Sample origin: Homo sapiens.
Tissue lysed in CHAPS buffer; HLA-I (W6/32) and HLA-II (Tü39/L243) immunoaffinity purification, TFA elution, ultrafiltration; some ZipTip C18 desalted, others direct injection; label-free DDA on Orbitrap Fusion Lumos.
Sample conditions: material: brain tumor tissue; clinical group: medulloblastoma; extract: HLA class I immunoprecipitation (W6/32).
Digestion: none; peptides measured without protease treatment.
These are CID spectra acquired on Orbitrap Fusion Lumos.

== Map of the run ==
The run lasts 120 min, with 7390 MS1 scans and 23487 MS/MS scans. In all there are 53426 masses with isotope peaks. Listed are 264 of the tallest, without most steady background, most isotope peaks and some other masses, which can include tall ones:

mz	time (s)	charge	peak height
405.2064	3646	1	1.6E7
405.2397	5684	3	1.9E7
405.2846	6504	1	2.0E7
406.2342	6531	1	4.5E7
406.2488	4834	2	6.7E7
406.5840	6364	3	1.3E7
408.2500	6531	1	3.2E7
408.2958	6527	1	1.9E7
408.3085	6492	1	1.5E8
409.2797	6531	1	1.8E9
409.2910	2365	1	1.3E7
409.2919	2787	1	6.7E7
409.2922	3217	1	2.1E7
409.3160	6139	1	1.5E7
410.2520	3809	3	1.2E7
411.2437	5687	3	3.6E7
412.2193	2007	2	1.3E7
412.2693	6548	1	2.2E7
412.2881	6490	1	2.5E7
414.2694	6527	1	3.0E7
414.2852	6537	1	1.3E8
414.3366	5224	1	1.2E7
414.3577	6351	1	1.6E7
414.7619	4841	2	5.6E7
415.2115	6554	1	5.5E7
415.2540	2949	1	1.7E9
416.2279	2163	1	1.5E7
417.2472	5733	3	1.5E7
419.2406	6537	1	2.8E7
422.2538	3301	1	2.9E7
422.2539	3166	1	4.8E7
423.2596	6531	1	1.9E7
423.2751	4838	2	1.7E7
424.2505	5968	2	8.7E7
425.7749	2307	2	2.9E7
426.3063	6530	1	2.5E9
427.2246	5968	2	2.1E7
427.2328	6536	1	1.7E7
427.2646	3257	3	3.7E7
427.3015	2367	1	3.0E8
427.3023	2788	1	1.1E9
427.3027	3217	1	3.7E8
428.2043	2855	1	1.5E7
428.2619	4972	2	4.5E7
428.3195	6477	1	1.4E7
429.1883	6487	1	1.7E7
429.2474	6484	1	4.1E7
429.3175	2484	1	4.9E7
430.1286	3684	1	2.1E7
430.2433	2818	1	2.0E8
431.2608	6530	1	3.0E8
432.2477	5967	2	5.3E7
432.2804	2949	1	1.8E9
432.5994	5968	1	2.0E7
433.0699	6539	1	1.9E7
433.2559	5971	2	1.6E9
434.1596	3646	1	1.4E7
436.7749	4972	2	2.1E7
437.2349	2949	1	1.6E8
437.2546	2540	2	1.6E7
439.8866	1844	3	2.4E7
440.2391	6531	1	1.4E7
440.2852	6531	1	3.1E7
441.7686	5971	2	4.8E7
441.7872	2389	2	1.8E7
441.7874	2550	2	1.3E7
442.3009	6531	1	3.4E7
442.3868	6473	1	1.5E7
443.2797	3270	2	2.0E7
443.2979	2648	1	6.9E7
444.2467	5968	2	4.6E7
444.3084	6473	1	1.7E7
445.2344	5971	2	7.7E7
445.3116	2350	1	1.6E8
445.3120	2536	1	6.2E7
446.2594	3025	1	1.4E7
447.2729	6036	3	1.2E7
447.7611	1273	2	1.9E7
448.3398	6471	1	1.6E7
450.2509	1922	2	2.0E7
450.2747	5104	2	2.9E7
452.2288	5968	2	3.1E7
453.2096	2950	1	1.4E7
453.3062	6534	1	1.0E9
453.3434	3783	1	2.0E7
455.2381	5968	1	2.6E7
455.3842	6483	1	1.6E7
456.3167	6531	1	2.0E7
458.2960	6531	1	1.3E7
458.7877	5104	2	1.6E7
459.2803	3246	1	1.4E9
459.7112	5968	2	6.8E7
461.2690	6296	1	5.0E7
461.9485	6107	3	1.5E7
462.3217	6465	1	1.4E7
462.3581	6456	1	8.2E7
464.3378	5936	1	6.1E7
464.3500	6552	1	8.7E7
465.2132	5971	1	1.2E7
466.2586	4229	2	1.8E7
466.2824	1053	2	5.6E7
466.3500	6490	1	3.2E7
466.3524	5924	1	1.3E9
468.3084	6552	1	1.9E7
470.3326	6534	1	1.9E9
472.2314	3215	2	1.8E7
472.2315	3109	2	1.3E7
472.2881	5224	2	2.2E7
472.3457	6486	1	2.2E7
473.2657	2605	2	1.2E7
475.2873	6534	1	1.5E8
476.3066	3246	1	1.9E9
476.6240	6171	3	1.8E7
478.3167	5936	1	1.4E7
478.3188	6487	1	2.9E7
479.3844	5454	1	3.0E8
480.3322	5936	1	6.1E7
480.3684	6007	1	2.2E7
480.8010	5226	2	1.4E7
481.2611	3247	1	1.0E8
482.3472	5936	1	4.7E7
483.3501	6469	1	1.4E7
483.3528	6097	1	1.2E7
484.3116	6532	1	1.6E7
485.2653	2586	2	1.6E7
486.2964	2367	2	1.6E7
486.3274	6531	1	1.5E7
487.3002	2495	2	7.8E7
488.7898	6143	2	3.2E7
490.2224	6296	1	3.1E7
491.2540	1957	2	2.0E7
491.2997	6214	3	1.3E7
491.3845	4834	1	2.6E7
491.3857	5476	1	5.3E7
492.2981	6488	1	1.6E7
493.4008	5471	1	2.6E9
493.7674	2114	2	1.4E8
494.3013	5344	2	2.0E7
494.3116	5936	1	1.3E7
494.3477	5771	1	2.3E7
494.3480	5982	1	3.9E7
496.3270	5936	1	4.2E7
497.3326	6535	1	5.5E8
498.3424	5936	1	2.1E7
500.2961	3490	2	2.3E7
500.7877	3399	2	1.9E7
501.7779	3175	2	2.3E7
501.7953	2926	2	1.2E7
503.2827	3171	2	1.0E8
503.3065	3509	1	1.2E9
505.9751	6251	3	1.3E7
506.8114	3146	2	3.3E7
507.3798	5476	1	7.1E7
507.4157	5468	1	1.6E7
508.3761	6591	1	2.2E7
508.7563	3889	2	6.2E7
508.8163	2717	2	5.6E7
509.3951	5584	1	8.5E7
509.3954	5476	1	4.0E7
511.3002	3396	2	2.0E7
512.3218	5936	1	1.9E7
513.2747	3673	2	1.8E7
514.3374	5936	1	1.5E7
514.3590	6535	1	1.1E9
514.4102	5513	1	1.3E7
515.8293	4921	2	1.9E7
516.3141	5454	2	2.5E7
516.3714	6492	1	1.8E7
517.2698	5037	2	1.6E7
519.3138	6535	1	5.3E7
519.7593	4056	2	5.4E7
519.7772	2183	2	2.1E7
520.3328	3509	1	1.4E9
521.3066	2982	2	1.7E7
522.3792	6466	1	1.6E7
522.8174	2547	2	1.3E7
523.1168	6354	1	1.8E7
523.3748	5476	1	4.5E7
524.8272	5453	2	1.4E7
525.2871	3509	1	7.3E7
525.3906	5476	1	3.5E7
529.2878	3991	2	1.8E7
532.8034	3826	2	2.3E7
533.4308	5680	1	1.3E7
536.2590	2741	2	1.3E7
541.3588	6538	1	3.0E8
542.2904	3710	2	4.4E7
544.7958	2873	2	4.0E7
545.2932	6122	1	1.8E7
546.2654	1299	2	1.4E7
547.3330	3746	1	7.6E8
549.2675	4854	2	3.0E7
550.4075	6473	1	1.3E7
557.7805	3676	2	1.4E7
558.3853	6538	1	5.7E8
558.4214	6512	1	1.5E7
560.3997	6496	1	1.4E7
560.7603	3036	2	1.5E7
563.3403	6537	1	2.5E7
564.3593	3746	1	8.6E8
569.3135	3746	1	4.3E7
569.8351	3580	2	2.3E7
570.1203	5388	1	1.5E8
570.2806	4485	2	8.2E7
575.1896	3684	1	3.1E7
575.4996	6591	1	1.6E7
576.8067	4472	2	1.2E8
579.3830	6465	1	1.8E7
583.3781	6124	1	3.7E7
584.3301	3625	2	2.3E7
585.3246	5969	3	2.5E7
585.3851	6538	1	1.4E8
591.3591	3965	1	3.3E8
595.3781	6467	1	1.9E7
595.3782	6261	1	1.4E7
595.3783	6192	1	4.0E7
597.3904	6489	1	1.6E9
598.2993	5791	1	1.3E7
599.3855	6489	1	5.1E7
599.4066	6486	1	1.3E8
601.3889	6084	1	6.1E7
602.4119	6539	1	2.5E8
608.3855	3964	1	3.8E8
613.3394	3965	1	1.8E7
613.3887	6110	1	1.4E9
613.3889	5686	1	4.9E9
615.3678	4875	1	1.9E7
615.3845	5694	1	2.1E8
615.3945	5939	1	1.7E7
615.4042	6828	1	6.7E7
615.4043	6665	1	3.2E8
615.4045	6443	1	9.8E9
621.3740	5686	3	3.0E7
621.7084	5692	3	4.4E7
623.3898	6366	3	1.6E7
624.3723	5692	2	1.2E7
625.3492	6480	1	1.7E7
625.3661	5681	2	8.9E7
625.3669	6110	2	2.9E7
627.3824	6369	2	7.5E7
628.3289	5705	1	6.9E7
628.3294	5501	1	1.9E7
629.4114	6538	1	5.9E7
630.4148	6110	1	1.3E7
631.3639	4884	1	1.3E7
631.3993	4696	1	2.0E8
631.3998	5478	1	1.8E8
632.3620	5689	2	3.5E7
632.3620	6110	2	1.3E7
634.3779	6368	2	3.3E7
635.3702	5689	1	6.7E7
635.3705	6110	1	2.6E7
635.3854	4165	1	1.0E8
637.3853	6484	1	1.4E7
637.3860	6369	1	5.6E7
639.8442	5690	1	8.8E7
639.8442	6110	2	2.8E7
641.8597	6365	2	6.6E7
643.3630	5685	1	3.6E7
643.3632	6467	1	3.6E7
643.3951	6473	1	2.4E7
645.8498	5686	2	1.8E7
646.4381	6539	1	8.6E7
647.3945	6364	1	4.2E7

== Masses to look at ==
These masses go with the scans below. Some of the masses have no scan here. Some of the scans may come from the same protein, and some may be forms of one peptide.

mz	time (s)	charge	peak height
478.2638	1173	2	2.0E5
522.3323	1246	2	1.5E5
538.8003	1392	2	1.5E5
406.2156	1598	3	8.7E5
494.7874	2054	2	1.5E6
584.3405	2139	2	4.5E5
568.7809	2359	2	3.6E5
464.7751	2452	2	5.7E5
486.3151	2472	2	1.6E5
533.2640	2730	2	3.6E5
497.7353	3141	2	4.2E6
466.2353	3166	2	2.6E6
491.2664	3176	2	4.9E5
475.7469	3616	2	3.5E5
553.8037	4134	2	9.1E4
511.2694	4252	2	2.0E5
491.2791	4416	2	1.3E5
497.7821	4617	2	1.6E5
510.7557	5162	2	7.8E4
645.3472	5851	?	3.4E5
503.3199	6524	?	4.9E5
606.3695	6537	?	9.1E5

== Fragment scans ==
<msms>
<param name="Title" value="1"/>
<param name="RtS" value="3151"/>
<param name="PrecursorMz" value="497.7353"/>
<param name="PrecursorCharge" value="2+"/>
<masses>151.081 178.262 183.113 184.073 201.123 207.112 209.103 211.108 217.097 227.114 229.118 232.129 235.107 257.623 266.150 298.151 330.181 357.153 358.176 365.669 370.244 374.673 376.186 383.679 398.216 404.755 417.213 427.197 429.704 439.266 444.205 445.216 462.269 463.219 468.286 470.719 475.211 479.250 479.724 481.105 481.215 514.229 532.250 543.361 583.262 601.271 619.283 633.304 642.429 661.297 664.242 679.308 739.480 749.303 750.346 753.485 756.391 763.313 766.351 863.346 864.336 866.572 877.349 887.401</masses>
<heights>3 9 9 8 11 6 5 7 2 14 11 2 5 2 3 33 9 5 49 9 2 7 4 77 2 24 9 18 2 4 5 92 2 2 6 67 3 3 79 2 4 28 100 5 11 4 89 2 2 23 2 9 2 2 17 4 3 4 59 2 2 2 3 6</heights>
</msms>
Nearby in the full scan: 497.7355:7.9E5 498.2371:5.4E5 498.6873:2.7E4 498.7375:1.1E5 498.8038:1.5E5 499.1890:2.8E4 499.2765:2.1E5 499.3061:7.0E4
Putative peptide: EVFSSFAHA, 99%
Ion assignments: 227.114: y2 +HA, 298.151: y3 +A, 445.216: y4 +F, 532.250: y5 +S, 619.283: y6 +S, 766.351: y7 +F, 383.679: y7(2+), 229.118: b2 +EV, 376.186: b3 +F, 463.219: b4 +S, 209.103: y2-H2O, 257.623: y5-H2O(2+), 601.271: y6-H2O, 374.673: y7-H2O(2+), 211.108: b2-H2O, 358.176: b3-H2O, 679.308: b6-H2O, 750.346: b7-H2O, 887.401: b8-H2O, 444.205: b8-H2O(2+), 201.123: a2, 207.112: int FS-CO, 217.097: int FS-H2O, 235.107: int FS

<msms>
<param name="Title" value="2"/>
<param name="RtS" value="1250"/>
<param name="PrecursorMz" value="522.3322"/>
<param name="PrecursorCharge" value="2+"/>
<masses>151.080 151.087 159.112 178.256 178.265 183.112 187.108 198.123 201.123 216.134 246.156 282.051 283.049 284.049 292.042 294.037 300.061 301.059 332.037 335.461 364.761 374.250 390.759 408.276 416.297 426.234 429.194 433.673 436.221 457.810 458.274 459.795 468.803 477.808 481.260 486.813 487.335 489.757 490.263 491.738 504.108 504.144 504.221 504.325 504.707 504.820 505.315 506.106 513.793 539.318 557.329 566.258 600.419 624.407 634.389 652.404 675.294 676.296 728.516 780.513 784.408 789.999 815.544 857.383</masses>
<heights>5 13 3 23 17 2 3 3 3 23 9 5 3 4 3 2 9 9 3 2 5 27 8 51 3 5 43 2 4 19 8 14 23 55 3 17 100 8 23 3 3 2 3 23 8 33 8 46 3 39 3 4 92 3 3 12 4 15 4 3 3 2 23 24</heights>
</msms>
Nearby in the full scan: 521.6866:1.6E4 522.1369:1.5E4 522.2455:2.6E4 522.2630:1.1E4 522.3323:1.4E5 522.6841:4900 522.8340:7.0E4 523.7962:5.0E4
Putative peptide: EVSKIIKRA, 99%
Ion assignments: 246.156: y2 +RA, 374.250: y3 +K, 487.335: y4 +I, 600.419: y5 +I, 728.516: y6 +K, 364.761: y6(2+), 815.544: y7 +S, 408.276: y7(2+), 457.810: y8(2+) +V, 557.329: b5, 477.808: b8(2+) +IKR, 426.234: b4-H2O, 539.318: b5-H2O, 652.404: b6-H2O, 468.803: b8-H2O(2+), 201.123: a2, 159.112: int VS-CO, 187.108: int VS, 198.123: int SK-H2O, 216.134: int SK

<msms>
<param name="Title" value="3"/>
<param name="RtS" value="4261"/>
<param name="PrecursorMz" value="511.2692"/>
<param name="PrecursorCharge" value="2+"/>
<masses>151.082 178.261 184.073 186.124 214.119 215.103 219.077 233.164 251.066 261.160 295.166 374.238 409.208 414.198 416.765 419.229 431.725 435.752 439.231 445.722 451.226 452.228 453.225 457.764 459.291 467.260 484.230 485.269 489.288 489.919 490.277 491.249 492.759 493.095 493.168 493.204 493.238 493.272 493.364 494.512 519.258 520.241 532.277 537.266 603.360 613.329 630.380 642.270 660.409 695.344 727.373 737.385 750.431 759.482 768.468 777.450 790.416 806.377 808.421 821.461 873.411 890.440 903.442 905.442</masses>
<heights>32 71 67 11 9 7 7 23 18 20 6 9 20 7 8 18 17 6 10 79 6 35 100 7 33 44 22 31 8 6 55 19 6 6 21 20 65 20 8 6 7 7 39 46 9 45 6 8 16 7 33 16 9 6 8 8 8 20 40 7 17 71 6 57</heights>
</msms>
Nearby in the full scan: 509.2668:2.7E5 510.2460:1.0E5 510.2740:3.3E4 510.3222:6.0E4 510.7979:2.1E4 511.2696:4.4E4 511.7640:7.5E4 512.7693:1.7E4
Putative peptide: NVASIQNYL, 99%
Ion assignments: 295.166: y2 +YL, 409.208: y3 +N, 537.266: y4 +Q, 737.385: y6 +SI, 808.421: y7 +A, 214.119: b2 +NV, 485.269: b5 +ASI, 613.329: b6 +Q, 727.373: b7 +N, 890.440: b8 +Y, 519.258: y4-H2O, 520.241: y4-NH3, 790.416: y7-H2O, 467.260: b5-H2O, 873.411: b8-NH3, 186.124: a2
Probable co-eluting peptide: DVIYPM(+15.99)AVV (2+), giving 215.103: b2, 491.249: b4, 532.277: y5, 695.344: y6, 806.377: b7, 905.442: b8

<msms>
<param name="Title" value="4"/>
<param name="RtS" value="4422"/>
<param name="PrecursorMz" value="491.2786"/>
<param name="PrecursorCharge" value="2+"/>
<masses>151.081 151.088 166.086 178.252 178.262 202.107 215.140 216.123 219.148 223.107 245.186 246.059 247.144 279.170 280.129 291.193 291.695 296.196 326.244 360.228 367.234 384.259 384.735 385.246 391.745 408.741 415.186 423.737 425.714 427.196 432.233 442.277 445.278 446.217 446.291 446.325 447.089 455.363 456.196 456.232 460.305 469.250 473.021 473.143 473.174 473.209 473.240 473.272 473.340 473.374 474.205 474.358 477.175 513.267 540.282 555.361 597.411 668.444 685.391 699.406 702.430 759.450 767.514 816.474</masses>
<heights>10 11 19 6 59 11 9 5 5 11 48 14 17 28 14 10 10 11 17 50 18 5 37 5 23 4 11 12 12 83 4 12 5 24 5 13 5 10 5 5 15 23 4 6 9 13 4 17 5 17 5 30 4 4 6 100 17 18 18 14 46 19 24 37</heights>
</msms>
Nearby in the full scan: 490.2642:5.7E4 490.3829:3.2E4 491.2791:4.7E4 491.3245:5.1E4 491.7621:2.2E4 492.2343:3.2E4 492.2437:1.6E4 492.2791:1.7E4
Putative peptide: RTALIFGGF, 99%
Ion assignments: 166.086: y1 +F, 223.107: y2 +G, 280.129: y3 +G, 427.196: y4 +F, 540.282: y5 +I, 442.277: b4, 555.361: b5 +I, 702.430: b6 +F, 759.450: b7 +G, 816.474: b8 +G, 408.741: b8(2+), 445.278: int ALIF

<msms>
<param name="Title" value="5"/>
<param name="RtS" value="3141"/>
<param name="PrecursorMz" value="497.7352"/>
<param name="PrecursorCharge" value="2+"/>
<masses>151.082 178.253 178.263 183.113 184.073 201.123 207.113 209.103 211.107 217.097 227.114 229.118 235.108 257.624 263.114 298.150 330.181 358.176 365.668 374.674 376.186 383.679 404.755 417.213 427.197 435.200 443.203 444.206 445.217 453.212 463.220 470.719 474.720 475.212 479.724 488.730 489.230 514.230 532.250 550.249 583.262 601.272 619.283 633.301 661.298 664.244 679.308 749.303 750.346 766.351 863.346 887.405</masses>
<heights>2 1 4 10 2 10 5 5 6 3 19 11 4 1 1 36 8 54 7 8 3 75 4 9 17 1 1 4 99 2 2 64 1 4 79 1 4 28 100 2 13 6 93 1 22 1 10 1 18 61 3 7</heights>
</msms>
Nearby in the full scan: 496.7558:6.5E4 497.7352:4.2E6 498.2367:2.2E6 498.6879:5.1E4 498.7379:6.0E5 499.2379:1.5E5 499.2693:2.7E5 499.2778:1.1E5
Same precursor as scan 1 and at about the same time. The peaks in common include that scan's b4, y2, y3, y4, y5, y6, y7 and y7(2+).
Putative peptide: EVFSSFAHA, 99%
Ion assignments: 227.114: y2 +HA, 298.150: y3 +A, 445.217: y4 +F, 532.250: y5 +S, 619.283: y6 +S, 766.351: y7 +F, 383.679: y7(2+), 229.118: b2 +EV, 376.186: b3 +F, 463.220: b4 +S, 550.249: b5 +S, 453.212: b8(2+) +FAH, 209.103: y2-H2O, 257.624: y5-H2O(2+), 601.272: y6-H2O, 374.674: y7-H2O(2+), 211.107: b2-H2O, 358.176: b3-H2O, 679.308: b6-H2O, 750.346: b7-H2O, 887.405: b8-H2O, 444.206: b8-H2O(2+), 201.123: a2, 488.730: p-H2O(2+), 207.113: int FS-CO, 217.097: int FS-H2O, 235.108: int FS, 443.203: int SFAH

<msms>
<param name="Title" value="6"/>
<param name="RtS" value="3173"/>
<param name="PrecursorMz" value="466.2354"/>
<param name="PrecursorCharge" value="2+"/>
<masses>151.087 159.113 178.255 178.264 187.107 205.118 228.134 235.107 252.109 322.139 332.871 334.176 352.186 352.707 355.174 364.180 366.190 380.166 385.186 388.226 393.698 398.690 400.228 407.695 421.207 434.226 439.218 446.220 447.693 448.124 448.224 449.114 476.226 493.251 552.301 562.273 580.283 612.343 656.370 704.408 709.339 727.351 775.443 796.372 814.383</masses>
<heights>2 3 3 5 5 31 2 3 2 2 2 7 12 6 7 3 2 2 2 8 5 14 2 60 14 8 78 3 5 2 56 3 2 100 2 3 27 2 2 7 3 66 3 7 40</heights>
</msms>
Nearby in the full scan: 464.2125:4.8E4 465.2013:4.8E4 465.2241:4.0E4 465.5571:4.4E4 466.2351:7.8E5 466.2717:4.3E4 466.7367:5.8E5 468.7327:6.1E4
Putative peptide: HNAGISFSV, 99%
Ion assignments: 205.118: y2 +SV, 352.186: y3 +F, 439.218: y4 +S, 552.301: y5 +I, 252.109: b2 +HN, 380.166: b4 +AG, 493.251: b5 +I, 580.283: b6 +S, 727.351: b7 +F, 364.180: b7(2+), 814.383: b8 +S, 407.695: b8(2+), 187.107: y2-H2O, 334.176: y3-H2O, 421.207: y4-H2O, 476.226: b5-NH3, 562.273: b6-H2O, 709.339: b7-H2O, 355.174: b7-H2O(2+), 796.372: b8-H2O, 398.690: b8-H2O(2+), 235.107: int SF, 322.139: int SFS

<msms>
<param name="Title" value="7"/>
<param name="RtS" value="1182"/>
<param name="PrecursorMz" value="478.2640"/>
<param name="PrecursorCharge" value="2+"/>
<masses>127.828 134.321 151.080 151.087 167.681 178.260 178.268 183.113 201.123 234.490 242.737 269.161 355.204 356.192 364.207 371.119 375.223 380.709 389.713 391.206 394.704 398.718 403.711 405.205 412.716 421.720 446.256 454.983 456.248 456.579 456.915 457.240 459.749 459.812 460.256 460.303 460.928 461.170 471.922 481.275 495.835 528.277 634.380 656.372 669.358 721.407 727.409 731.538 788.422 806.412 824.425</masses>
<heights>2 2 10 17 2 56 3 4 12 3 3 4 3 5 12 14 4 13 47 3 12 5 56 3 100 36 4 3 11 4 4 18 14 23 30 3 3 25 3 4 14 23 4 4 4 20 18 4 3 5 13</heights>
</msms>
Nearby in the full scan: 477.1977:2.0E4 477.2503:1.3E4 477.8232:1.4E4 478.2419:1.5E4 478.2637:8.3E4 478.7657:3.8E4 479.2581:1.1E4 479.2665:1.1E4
Putative peptide: EVAKATSHI, 99%
Ion assignments: 269.161: y2 +HI, 356.192: y3 +S, 457.240: y4 +T, 528.277: y5 +A, 656.372: y6 +K, 727.409: y7 +A, 364.207: y7(2+), 824.425: b8, 412.716: b8(2+), 355.204: y7-H2O(2+), 481.275: b5-H2O, 669.358: b7-H2O, 806.412: b8-H2O, 403.711: b8-H2O(2+), 201.123: a2

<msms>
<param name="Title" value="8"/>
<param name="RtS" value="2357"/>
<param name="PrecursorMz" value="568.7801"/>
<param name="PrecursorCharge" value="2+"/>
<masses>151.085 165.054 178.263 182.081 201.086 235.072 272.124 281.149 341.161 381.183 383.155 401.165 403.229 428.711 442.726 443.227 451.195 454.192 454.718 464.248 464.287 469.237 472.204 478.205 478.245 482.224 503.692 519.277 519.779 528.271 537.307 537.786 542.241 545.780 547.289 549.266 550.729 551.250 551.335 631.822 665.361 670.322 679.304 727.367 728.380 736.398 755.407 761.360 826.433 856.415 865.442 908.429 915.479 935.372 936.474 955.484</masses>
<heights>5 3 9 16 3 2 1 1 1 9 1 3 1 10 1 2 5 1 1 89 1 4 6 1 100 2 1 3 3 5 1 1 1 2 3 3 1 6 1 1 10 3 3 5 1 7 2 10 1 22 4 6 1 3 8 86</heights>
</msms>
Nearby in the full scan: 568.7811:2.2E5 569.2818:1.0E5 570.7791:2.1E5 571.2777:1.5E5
Putative peptide: AEAEAVREVY, 99%
Ion assignments: 182.081: y1 +Y, 281.149: y2 +V, 665.361: y5 +VRE, 736.398: y6 +A, 865.442: y7 +E, 936.474: y8 +A, 201.086: b2 +AE, 272.124: b3 +A, 401.165: b4 +E, 472.204: b5 +A, 727.367: b7 +VR, 856.415: b8 +E, 428.711: b8(2+), 955.484: b9 +V, 478.245: b9(2+), 549.266: y4-NH3, 383.155: b4-H2O, 454.192: b5-H2O, 469.237: b9-H2O(2+)

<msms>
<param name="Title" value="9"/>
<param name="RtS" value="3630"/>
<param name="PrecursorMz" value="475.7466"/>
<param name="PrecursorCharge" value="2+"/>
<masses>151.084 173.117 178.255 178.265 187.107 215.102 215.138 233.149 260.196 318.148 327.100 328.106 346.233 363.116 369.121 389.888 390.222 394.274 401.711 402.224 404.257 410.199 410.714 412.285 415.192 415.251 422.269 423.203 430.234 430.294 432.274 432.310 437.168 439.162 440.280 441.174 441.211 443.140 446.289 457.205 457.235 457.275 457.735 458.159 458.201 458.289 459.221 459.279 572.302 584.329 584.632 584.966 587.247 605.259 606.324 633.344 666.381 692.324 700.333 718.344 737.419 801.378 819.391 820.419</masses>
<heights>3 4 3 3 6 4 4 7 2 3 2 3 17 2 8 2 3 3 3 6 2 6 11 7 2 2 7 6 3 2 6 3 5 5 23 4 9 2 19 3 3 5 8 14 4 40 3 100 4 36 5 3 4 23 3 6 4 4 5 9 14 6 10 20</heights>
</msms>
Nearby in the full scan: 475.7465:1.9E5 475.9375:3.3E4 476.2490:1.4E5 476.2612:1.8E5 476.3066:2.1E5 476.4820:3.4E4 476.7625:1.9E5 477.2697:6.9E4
Putative peptide: VAM(+15.99)TGEITL, 99%
Ion assignments: 233.149: y2 +TL, 346.233: y3 +I, 633.344: y6 +TGE, 318.148: b3 +VAM(+15.99), 605.259: b6 +TGE, 718.344: b7 +I, 819.391: b8 +T, 215.138: y2-H2O, 458.201: b5-H2O, 587.247: b6-H2O, 700.333: b7-H2O, 801.378: b8-H2O
Probable co-eluting peptide: DVASFATKL (2+), giving 215.102: b2, 260.196: y2, 666.381: y6, 692.324: b7, 737.419: y7, 820.419: b8

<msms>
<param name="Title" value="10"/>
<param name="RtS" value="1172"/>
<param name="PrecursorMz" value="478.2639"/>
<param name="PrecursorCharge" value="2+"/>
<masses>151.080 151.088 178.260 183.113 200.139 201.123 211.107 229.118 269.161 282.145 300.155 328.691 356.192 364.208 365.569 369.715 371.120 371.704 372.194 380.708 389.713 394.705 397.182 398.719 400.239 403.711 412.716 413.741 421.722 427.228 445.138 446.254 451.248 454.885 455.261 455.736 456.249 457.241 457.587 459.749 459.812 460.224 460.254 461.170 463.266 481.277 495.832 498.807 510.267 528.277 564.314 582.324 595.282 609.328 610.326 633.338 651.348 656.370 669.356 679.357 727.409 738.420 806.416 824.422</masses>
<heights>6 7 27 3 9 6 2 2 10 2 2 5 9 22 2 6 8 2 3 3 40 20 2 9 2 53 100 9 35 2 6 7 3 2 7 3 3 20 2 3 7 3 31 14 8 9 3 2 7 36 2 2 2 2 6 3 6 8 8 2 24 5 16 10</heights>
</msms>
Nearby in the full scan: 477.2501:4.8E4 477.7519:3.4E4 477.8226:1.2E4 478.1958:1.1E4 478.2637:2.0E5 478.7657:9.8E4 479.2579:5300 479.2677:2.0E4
Same precursor as scan 7 and at about the same time. Recurring here: that scan's b8(2+), y2, y3, y4, y5, y6, y7 and y7(2+).
Putative peptide: EVAKATSHI, 99%
Ion assignments: 269.161: y2 +HI, 356.192: y3 +S, 457.241: y4 +T, 528.277: y5 +A, 656.370: y6 +K, 328.691: y6(2+), 727.409: y7 +A, 364.208: y7(2+), 413.741: y8(2+) +V, 229.118: b2 +EV, 300.155: b3 +A, 824.422: b8, 412.716: b8(2+), 510.267: y5-H2O, 211.107: b2-H2O, 282.145: b3-H2O, 481.277: b5-H2O, 582.324: b6-H2O, 669.356: b7-H2O, 806.416: b8-H2O, 403.711: b8-H2O(2+), 201.123: a2, 200.139: int AK, 397.182: int ATSH

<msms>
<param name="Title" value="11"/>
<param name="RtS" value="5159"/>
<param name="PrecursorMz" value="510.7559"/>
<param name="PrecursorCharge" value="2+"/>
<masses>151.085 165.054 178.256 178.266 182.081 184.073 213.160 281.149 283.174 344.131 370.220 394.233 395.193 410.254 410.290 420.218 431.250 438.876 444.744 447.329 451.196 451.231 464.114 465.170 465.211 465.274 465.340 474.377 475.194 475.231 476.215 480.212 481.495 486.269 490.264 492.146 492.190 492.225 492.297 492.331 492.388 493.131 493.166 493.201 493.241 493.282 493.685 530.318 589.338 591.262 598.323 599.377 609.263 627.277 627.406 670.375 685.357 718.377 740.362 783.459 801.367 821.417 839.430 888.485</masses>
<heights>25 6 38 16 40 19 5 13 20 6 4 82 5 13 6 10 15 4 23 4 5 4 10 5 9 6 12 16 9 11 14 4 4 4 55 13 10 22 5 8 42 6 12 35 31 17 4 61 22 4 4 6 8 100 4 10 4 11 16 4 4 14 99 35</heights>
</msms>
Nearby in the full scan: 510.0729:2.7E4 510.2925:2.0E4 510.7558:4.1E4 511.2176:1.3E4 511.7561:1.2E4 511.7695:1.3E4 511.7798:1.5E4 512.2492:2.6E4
Putative peptide: STFSGFLVY, 99%
Ion assignments: 182.081: y1 +Y, 281.149: y2 +V, 394.233: y3 +L, 598.323: y5 +GF, 685.357: y6 +S, 480.212: b5, 627.277: b6 +F, 740.362: b7 +L, 839.430: b8 +V, 609.263: b6-H2O, 821.417: b8-H2O

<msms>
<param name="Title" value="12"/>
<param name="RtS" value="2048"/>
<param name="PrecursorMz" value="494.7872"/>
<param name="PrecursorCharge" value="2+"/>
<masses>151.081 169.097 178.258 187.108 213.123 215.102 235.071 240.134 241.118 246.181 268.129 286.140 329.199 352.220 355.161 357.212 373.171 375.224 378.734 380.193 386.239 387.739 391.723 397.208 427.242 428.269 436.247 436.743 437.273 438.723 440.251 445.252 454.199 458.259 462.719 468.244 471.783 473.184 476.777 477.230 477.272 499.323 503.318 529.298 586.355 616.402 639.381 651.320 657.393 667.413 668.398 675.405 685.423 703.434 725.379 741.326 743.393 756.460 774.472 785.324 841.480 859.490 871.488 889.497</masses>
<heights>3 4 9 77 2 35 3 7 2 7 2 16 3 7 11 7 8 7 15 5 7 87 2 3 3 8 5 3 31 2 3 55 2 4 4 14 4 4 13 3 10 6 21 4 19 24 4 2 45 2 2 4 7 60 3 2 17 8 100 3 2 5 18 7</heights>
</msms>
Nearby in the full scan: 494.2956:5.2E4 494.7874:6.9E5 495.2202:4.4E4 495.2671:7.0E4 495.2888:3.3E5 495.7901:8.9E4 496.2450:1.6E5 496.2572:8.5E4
Putative peptide: DVASIKEKV, 99%
Ion assignments: 246.181: y2 +KV, 375.224: y3 +E, 503.318: y4 +K, 616.402: y5 +I, 703.434: y6 +S, 352.220: y6(2+), 774.472: y7 +A, 387.739: y7(2+), 437.273: y8(2+) +V, 215.102: b2 +DV, 286.140: b3 +A, 373.171: b4 +S, 743.393: b7 +IKE, 871.488: b8 +K, 436.247: b8(2+), 357.212: y3-H2O, 685.423: y6-H2O, 756.460: y7-H2O, 378.734: y7-H2O(2+), 428.269: y8-H2O(2+), 268.129: b3-H2O, 355.161: b4-H2O, 468.244: b5-H2O, 725.379: b7-H2O, 427.242: b8-H2O(2+), 187.108: a2, 386.239: int KEK, 458.259: int SIKE, 499.323: int IKEK

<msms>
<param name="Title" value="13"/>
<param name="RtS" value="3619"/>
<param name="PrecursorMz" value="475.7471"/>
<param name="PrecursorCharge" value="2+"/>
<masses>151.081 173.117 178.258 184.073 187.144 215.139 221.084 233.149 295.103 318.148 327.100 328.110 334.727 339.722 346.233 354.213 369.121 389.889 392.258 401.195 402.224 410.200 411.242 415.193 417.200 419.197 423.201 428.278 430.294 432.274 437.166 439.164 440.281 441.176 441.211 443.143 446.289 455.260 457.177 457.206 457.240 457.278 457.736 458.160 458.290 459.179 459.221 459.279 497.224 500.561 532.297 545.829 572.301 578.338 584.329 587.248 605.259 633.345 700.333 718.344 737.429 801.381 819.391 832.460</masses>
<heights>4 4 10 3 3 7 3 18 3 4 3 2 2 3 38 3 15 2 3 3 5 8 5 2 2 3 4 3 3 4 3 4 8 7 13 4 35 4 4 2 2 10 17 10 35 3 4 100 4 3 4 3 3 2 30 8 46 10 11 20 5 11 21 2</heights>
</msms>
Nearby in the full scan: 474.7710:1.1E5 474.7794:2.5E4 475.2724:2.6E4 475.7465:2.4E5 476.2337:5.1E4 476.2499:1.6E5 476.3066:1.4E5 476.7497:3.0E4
The same precursor as scan 9 and at about the same time. The peaks in common include scan 9's b3, b6, b7, b8, y2, y3 and y6.
Putative peptide: VAM(+15.99)TGEITL, 99%
Ion assignments: 233.149: y2 +TL, 346.233: y3 +I, 532.297: y5 +GE, 633.345: y6 +T, 318.148: b3 +VAM(+15.99), 419.197: b4 +T, 605.259: b6 +GE, 718.344: b7 +I, 819.391: b8 +T, 215.139: y2-H2O, 587.248: b6-H2O, 700.333: b7-H2O, 801.381: b8-H2O

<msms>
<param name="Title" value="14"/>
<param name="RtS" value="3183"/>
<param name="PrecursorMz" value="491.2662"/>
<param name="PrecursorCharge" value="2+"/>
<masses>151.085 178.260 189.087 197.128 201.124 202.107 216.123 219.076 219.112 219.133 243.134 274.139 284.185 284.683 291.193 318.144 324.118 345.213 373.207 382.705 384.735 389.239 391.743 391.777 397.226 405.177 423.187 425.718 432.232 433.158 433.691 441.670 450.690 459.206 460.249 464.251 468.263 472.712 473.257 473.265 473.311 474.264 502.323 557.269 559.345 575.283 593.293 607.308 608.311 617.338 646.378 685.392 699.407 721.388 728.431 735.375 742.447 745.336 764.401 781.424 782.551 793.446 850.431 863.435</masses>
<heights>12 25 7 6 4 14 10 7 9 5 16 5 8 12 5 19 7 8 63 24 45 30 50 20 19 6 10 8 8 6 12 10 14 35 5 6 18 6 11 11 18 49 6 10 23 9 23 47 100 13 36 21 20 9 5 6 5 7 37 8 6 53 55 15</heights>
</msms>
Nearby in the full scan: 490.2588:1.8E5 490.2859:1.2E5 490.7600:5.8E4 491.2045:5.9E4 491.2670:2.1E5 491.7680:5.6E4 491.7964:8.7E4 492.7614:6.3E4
Putative peptide: STFSGIKEL, 99%
Ion assignments: 389.239: y3 +KEL, 502.323: y4 +I, 559.345: y5 +G, 646.378: y6 +S, 793.446: y7 +F, 397.226: y7(2+), 189.087: b2 +ST, 423.187: b4 +FS, 593.293: b6 +GI, 721.388: b7 +K, 850.431: b8 +E, 425.718: b8(2+), 243.134: y2-H2O, 318.144: b3-H2O, 405.177: b4-H2O, 575.283: b6-H2O

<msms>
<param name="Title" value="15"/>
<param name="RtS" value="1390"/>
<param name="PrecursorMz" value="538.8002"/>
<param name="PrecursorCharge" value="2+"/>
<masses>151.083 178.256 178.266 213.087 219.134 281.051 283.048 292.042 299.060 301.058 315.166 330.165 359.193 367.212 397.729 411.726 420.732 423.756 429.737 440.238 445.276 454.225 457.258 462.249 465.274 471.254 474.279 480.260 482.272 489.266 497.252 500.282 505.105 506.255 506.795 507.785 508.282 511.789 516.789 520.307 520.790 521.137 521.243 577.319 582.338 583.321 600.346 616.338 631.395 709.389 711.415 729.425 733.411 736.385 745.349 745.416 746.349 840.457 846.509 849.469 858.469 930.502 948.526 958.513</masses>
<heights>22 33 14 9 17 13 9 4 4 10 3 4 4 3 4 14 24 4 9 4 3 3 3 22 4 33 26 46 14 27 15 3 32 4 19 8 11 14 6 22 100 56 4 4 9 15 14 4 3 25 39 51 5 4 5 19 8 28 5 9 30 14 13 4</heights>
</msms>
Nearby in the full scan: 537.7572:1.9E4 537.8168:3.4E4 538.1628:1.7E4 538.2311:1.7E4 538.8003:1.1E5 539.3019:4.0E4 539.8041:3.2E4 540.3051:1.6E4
Putative peptide: ETIRTKETV, 99%
Ion assignments: 219.134: y2 +TV, 577.319: y5 +TKE, 367.212: y6(2+) +R, 846.509: y7 +I, 423.756: y7(2+), 474.279: y8(2+) +T, 500.282: b4, 729.425: b6 +TK, 858.469: b7 +E, 429.737: b7(2+), 480.260: b8(2+) +T, 330.165: y3-H2O, 465.274: y8-H2O(2+), 213.087: b2-H2O, 482.272: b4-H2O, 583.321: b5-H2O, 711.415: b6-H2O, 840.457: b7-H2O, 420.732: b7-H2O(2+), 471.254: b8-H2O(2+), 359.193: int TKE

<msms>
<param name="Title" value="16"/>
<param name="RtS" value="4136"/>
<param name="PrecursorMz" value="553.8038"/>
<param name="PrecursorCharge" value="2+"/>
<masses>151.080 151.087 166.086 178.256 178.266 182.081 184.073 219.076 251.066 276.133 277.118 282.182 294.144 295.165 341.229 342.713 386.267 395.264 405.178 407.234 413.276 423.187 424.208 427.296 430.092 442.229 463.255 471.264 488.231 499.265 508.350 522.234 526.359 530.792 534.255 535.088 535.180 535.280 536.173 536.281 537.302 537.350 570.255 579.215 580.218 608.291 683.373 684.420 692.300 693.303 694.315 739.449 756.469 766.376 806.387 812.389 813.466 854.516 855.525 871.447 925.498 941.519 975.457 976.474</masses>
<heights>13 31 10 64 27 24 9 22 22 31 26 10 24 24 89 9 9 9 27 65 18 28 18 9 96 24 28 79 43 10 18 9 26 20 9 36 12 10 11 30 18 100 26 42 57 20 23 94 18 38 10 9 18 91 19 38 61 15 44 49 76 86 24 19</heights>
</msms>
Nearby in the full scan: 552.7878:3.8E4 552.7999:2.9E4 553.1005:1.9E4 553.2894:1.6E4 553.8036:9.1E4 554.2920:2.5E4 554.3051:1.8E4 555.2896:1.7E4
Putative peptide: RALPVFEQF, 99%
Ion assignments: 166.086: y1 +F, 294.144: y2 +Q, 423.187: y3 +E, 570.255: y4 +F, 766.376: y6 +PV, 341.229: b3 +RAL, 537.350: b5 +PV, 684.420: b6 +F, 342.713: b6(2+), 813.466: b7 +E, 407.234: b7(2+), 941.519: b8 +Q, 471.264: b8(2+), 276.133: y2-H2O, 277.118: y2-NH3, 405.178: y3-H2O, 282.182: int ALP

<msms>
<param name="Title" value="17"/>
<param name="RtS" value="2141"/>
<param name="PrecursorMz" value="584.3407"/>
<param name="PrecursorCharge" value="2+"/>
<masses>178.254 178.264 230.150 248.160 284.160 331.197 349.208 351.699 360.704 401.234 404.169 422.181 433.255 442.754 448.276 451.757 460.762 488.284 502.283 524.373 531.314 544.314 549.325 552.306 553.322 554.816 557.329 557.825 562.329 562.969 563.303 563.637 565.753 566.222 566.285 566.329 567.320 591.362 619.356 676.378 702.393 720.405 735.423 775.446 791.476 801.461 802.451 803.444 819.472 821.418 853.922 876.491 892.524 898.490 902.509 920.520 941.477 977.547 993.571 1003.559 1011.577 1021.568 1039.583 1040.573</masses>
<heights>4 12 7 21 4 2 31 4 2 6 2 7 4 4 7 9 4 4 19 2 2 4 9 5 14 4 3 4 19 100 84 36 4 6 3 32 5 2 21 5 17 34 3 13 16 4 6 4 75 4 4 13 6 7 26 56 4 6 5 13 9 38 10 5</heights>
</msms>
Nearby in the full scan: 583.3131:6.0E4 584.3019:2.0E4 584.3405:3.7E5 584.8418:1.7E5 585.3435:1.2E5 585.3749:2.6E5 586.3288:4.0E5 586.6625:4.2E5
Putative peptide: RLYSVTVTTK, 99%
Ion assignments: 248.160: y2 +TK, 349.208: y3 +T, 448.276: y4 +V, 549.325: y5 +T, 735.423: y7 +SV, 898.490: y8 +Y, 1011.577: y9 +L, 433.255: b3 +RLY, 619.356: b5 +SV, 720.405: b6 +T, 360.704: b6(2+), 819.472: b7 +V, 920.520: b8 +T, 460.762: b8(2+), 1021.568: b9 +T, 230.150: y2-H2O, 331.197: y3-H2O, 531.314: y5-H2O, 993.571: y9-H2O, 502.283: b4-H2O, 702.393: b6-H2O, 351.699: b6-H2O(2+), 801.461: b7-H2O, 802.451: b7-NH3, 401.234: b7-H2O(2+), 902.509: b8-H2O, 451.757: b8-H2O(2+), 1003.559: b9-H2O, 591.362: a5, 791.476: a7, 892.524: a8

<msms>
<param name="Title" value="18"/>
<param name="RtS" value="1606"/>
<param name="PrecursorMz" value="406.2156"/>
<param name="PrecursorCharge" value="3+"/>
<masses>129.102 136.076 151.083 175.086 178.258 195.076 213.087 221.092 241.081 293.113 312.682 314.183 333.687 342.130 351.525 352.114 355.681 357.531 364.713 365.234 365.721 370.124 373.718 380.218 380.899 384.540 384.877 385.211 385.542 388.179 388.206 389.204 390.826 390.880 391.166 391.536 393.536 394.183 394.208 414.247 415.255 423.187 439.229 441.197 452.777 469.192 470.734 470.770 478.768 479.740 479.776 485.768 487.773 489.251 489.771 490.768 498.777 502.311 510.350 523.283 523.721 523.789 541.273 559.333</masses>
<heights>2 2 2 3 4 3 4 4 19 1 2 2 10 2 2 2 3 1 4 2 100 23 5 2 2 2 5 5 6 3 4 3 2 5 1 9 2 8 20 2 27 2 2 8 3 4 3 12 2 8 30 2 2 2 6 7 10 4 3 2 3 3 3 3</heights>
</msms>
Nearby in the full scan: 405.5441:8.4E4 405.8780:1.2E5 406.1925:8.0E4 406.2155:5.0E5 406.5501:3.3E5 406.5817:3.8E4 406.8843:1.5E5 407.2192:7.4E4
Putative peptide: none found

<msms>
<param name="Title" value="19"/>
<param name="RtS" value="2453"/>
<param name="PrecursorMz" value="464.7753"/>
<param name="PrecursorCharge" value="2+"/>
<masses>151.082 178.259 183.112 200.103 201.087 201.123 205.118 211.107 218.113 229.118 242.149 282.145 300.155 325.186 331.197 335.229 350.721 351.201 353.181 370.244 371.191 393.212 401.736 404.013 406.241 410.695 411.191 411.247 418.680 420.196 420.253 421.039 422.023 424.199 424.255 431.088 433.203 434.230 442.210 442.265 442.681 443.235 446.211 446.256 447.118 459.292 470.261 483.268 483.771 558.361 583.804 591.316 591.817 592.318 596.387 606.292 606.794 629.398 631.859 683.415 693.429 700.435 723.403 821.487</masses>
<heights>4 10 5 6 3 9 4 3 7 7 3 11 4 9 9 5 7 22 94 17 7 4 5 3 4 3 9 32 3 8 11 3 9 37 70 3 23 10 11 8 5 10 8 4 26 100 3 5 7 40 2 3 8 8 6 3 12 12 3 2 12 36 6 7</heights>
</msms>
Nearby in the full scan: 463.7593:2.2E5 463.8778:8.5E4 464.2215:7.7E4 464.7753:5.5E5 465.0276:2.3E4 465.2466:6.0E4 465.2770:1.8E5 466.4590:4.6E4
Putative peptide: EVAAVKIQA, 99%
Ion assignments: 218.113: y2 +QA, 331.197: y3 +I, 459.292: y4 +K, 558.361: y5 +V, 629.398: y6 +A, 700.435: y7 +A, 350.721: y7(2+), 229.118: b2 +EV, 300.155: b3 +A, 371.191: b4 +A, 470.261: b5 +V, 420.253: b8(2+) +KIQ, 200.103: y2-H2O, 201.087: y2-NH3, 442.265: y4-NH3, 211.107: b2-H2O, 282.145: b3-H2O, 353.181: b4-H2O, 693.429: b7-H2O, 821.487: b8-H2O, 411.247: b8-H2O(2+), 201.123: a2, 242.149: int IQ, 370.244: int KIQ

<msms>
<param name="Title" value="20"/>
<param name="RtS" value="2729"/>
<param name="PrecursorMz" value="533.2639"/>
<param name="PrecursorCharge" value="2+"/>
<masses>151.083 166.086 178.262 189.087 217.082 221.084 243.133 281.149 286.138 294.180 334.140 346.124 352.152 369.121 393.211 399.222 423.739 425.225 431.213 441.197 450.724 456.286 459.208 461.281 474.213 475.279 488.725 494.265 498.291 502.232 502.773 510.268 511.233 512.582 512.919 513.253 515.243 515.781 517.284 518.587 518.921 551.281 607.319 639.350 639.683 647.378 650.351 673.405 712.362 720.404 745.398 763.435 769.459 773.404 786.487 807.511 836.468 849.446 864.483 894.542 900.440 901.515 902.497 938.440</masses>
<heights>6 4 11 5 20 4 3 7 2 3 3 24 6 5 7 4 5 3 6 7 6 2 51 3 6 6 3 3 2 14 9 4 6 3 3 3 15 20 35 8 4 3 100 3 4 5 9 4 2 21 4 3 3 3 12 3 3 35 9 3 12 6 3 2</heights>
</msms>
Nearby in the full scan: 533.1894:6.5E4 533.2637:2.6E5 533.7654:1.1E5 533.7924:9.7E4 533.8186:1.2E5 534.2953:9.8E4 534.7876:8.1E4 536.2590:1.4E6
Putative peptide: SEELPRSTF, 99%
Ion assignments: 166.086: y1 +F, 510.268: y4 +RST, 607.319: y5 +P, 720.404: y6 +L, 849.446: y7 +E, 425.225: y7(2+), 217.082: b2 +SE, 346.124: b3 +E, 459.208: b4 +L, 712.362: b6 +PR, 900.440: b8 +ST, 450.724: b8(2+), 441.197: b4-H2O, 189.087: a2, 431.213: a4, 243.133: int EL

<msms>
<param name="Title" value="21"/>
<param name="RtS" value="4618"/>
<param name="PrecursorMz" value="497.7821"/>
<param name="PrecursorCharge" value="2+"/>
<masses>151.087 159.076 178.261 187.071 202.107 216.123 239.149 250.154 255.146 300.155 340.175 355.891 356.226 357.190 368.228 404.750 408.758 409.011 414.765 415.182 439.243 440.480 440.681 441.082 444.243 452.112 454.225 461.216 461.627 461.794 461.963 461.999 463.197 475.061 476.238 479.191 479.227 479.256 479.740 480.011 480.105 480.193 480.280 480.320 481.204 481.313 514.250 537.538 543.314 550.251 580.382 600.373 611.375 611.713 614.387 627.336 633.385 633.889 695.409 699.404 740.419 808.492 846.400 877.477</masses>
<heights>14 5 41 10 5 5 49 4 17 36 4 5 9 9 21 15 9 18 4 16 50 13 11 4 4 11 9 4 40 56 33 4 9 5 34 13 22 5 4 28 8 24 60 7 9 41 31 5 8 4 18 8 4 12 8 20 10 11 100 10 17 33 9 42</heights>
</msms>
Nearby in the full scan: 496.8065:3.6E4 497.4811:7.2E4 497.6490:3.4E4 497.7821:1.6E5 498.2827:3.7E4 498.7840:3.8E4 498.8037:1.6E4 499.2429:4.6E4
Putative peptide: DAIDVIIHV, 99%
Ion assignments: 255.146: y2 +HV, 368.228: y3 +I, 481.313: y4 +I, 580.382: y5 +V, 695.409: y6 +D, 808.492: y7 +I, 404.750: y7(2+), 187.071: b2 +DA, 300.155: b3 +I, 415.182: b4 +D, 514.250: b5 +V, 627.336: b6 +I, 740.419: b7 +I, 877.477: b8 +H, 439.243: b8(2+), 159.076: a2

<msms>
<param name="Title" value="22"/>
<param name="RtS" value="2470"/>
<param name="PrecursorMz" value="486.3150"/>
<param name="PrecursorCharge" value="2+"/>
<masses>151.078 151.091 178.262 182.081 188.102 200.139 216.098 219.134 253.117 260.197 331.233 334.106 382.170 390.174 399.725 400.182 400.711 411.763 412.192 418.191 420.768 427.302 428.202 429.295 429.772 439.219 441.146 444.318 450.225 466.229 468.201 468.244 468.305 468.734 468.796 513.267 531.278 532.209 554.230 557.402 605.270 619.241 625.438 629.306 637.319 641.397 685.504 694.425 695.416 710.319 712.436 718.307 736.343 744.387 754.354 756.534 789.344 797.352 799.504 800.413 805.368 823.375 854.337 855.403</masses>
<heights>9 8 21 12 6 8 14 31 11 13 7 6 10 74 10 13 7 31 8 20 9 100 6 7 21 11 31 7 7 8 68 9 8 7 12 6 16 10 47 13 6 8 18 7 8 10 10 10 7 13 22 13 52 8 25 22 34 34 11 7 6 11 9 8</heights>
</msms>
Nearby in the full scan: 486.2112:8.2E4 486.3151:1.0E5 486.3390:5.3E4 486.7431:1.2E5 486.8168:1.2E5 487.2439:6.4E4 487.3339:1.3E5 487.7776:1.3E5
Putative peptide: NTAKILAKL, 99%
Ion assignments: 260.197: y2 +KL, 331.233: y3 +A, 444.318: y4 +L, 557.402: y5 +I, 756.534: y7 +AK, 429.295: y8(2+) +T, 216.098: b2 +NT, 641.397: b6, 712.436: b7 +A, 420.768: b8(2+) +K, 694.425: b7-H2O, 411.763: b8-H2O(2+), 188.102: a2

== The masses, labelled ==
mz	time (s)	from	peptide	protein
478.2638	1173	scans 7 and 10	EVAKATSHI	CLIP2
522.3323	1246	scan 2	EVSKIIKRA	OGA
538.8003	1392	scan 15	ETIRTKETV	CLIP2
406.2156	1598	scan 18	unlabelled	-
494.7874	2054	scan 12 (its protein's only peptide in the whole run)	DVASIKEKV	KRR1 (rests on one peptide)
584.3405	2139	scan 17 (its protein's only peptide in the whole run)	RLYSVTVTTK	PTPRB (rests on one peptide)
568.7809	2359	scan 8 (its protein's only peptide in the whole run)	AEAEAVREVY	CRNKL1 (rests on one peptide)
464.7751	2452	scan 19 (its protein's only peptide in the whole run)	EVAAVKIQA	SPA17 (rests on one peptide)
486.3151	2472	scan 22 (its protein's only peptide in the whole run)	NTAKILAKL	ALDH3A2 (rests on one peptide)
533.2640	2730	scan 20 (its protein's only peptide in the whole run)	SEELPRSTF	SORBS3 (rests on one peptide)
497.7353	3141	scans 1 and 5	EVFSSFAHA	OGA
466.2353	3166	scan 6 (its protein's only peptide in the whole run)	HNAGISFSV	MLH1 (rests on one peptide)
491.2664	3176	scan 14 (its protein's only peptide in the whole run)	STFSGIKEL	STAG2 (rests on one peptide)
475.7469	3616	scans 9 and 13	VAM(+15.99)TGEITL	LONP2
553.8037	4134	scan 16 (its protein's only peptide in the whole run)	RALPVFEQF	HECA (rests on one peptide)
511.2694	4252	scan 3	NVASIQNYL	NBAS
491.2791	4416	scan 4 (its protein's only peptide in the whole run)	RTALIFGGF	SMIM20 (rests on one peptide)
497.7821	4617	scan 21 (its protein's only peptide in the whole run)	DAIDVIIHV	TRHDE (rests on one peptide)
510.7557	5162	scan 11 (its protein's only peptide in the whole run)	STFSGFLVY	C1QTNF5 (rests on one peptide)
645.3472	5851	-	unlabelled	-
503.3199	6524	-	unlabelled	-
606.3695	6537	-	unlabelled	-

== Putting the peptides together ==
- Scans 1, 2 and 5: 2 peptides of Protein O-GlcNAcase (OGA, O60502). These scans cover residues 186-194 and 266-274 of its 916 residues.
- Scans 7, 10 and 15: 2 peptides of CAP-Gly domain-containing linker protein 2 (CLIP2, Q9UDT6). These scans cover residues 381-389 and 817-825 of its 1046 residues.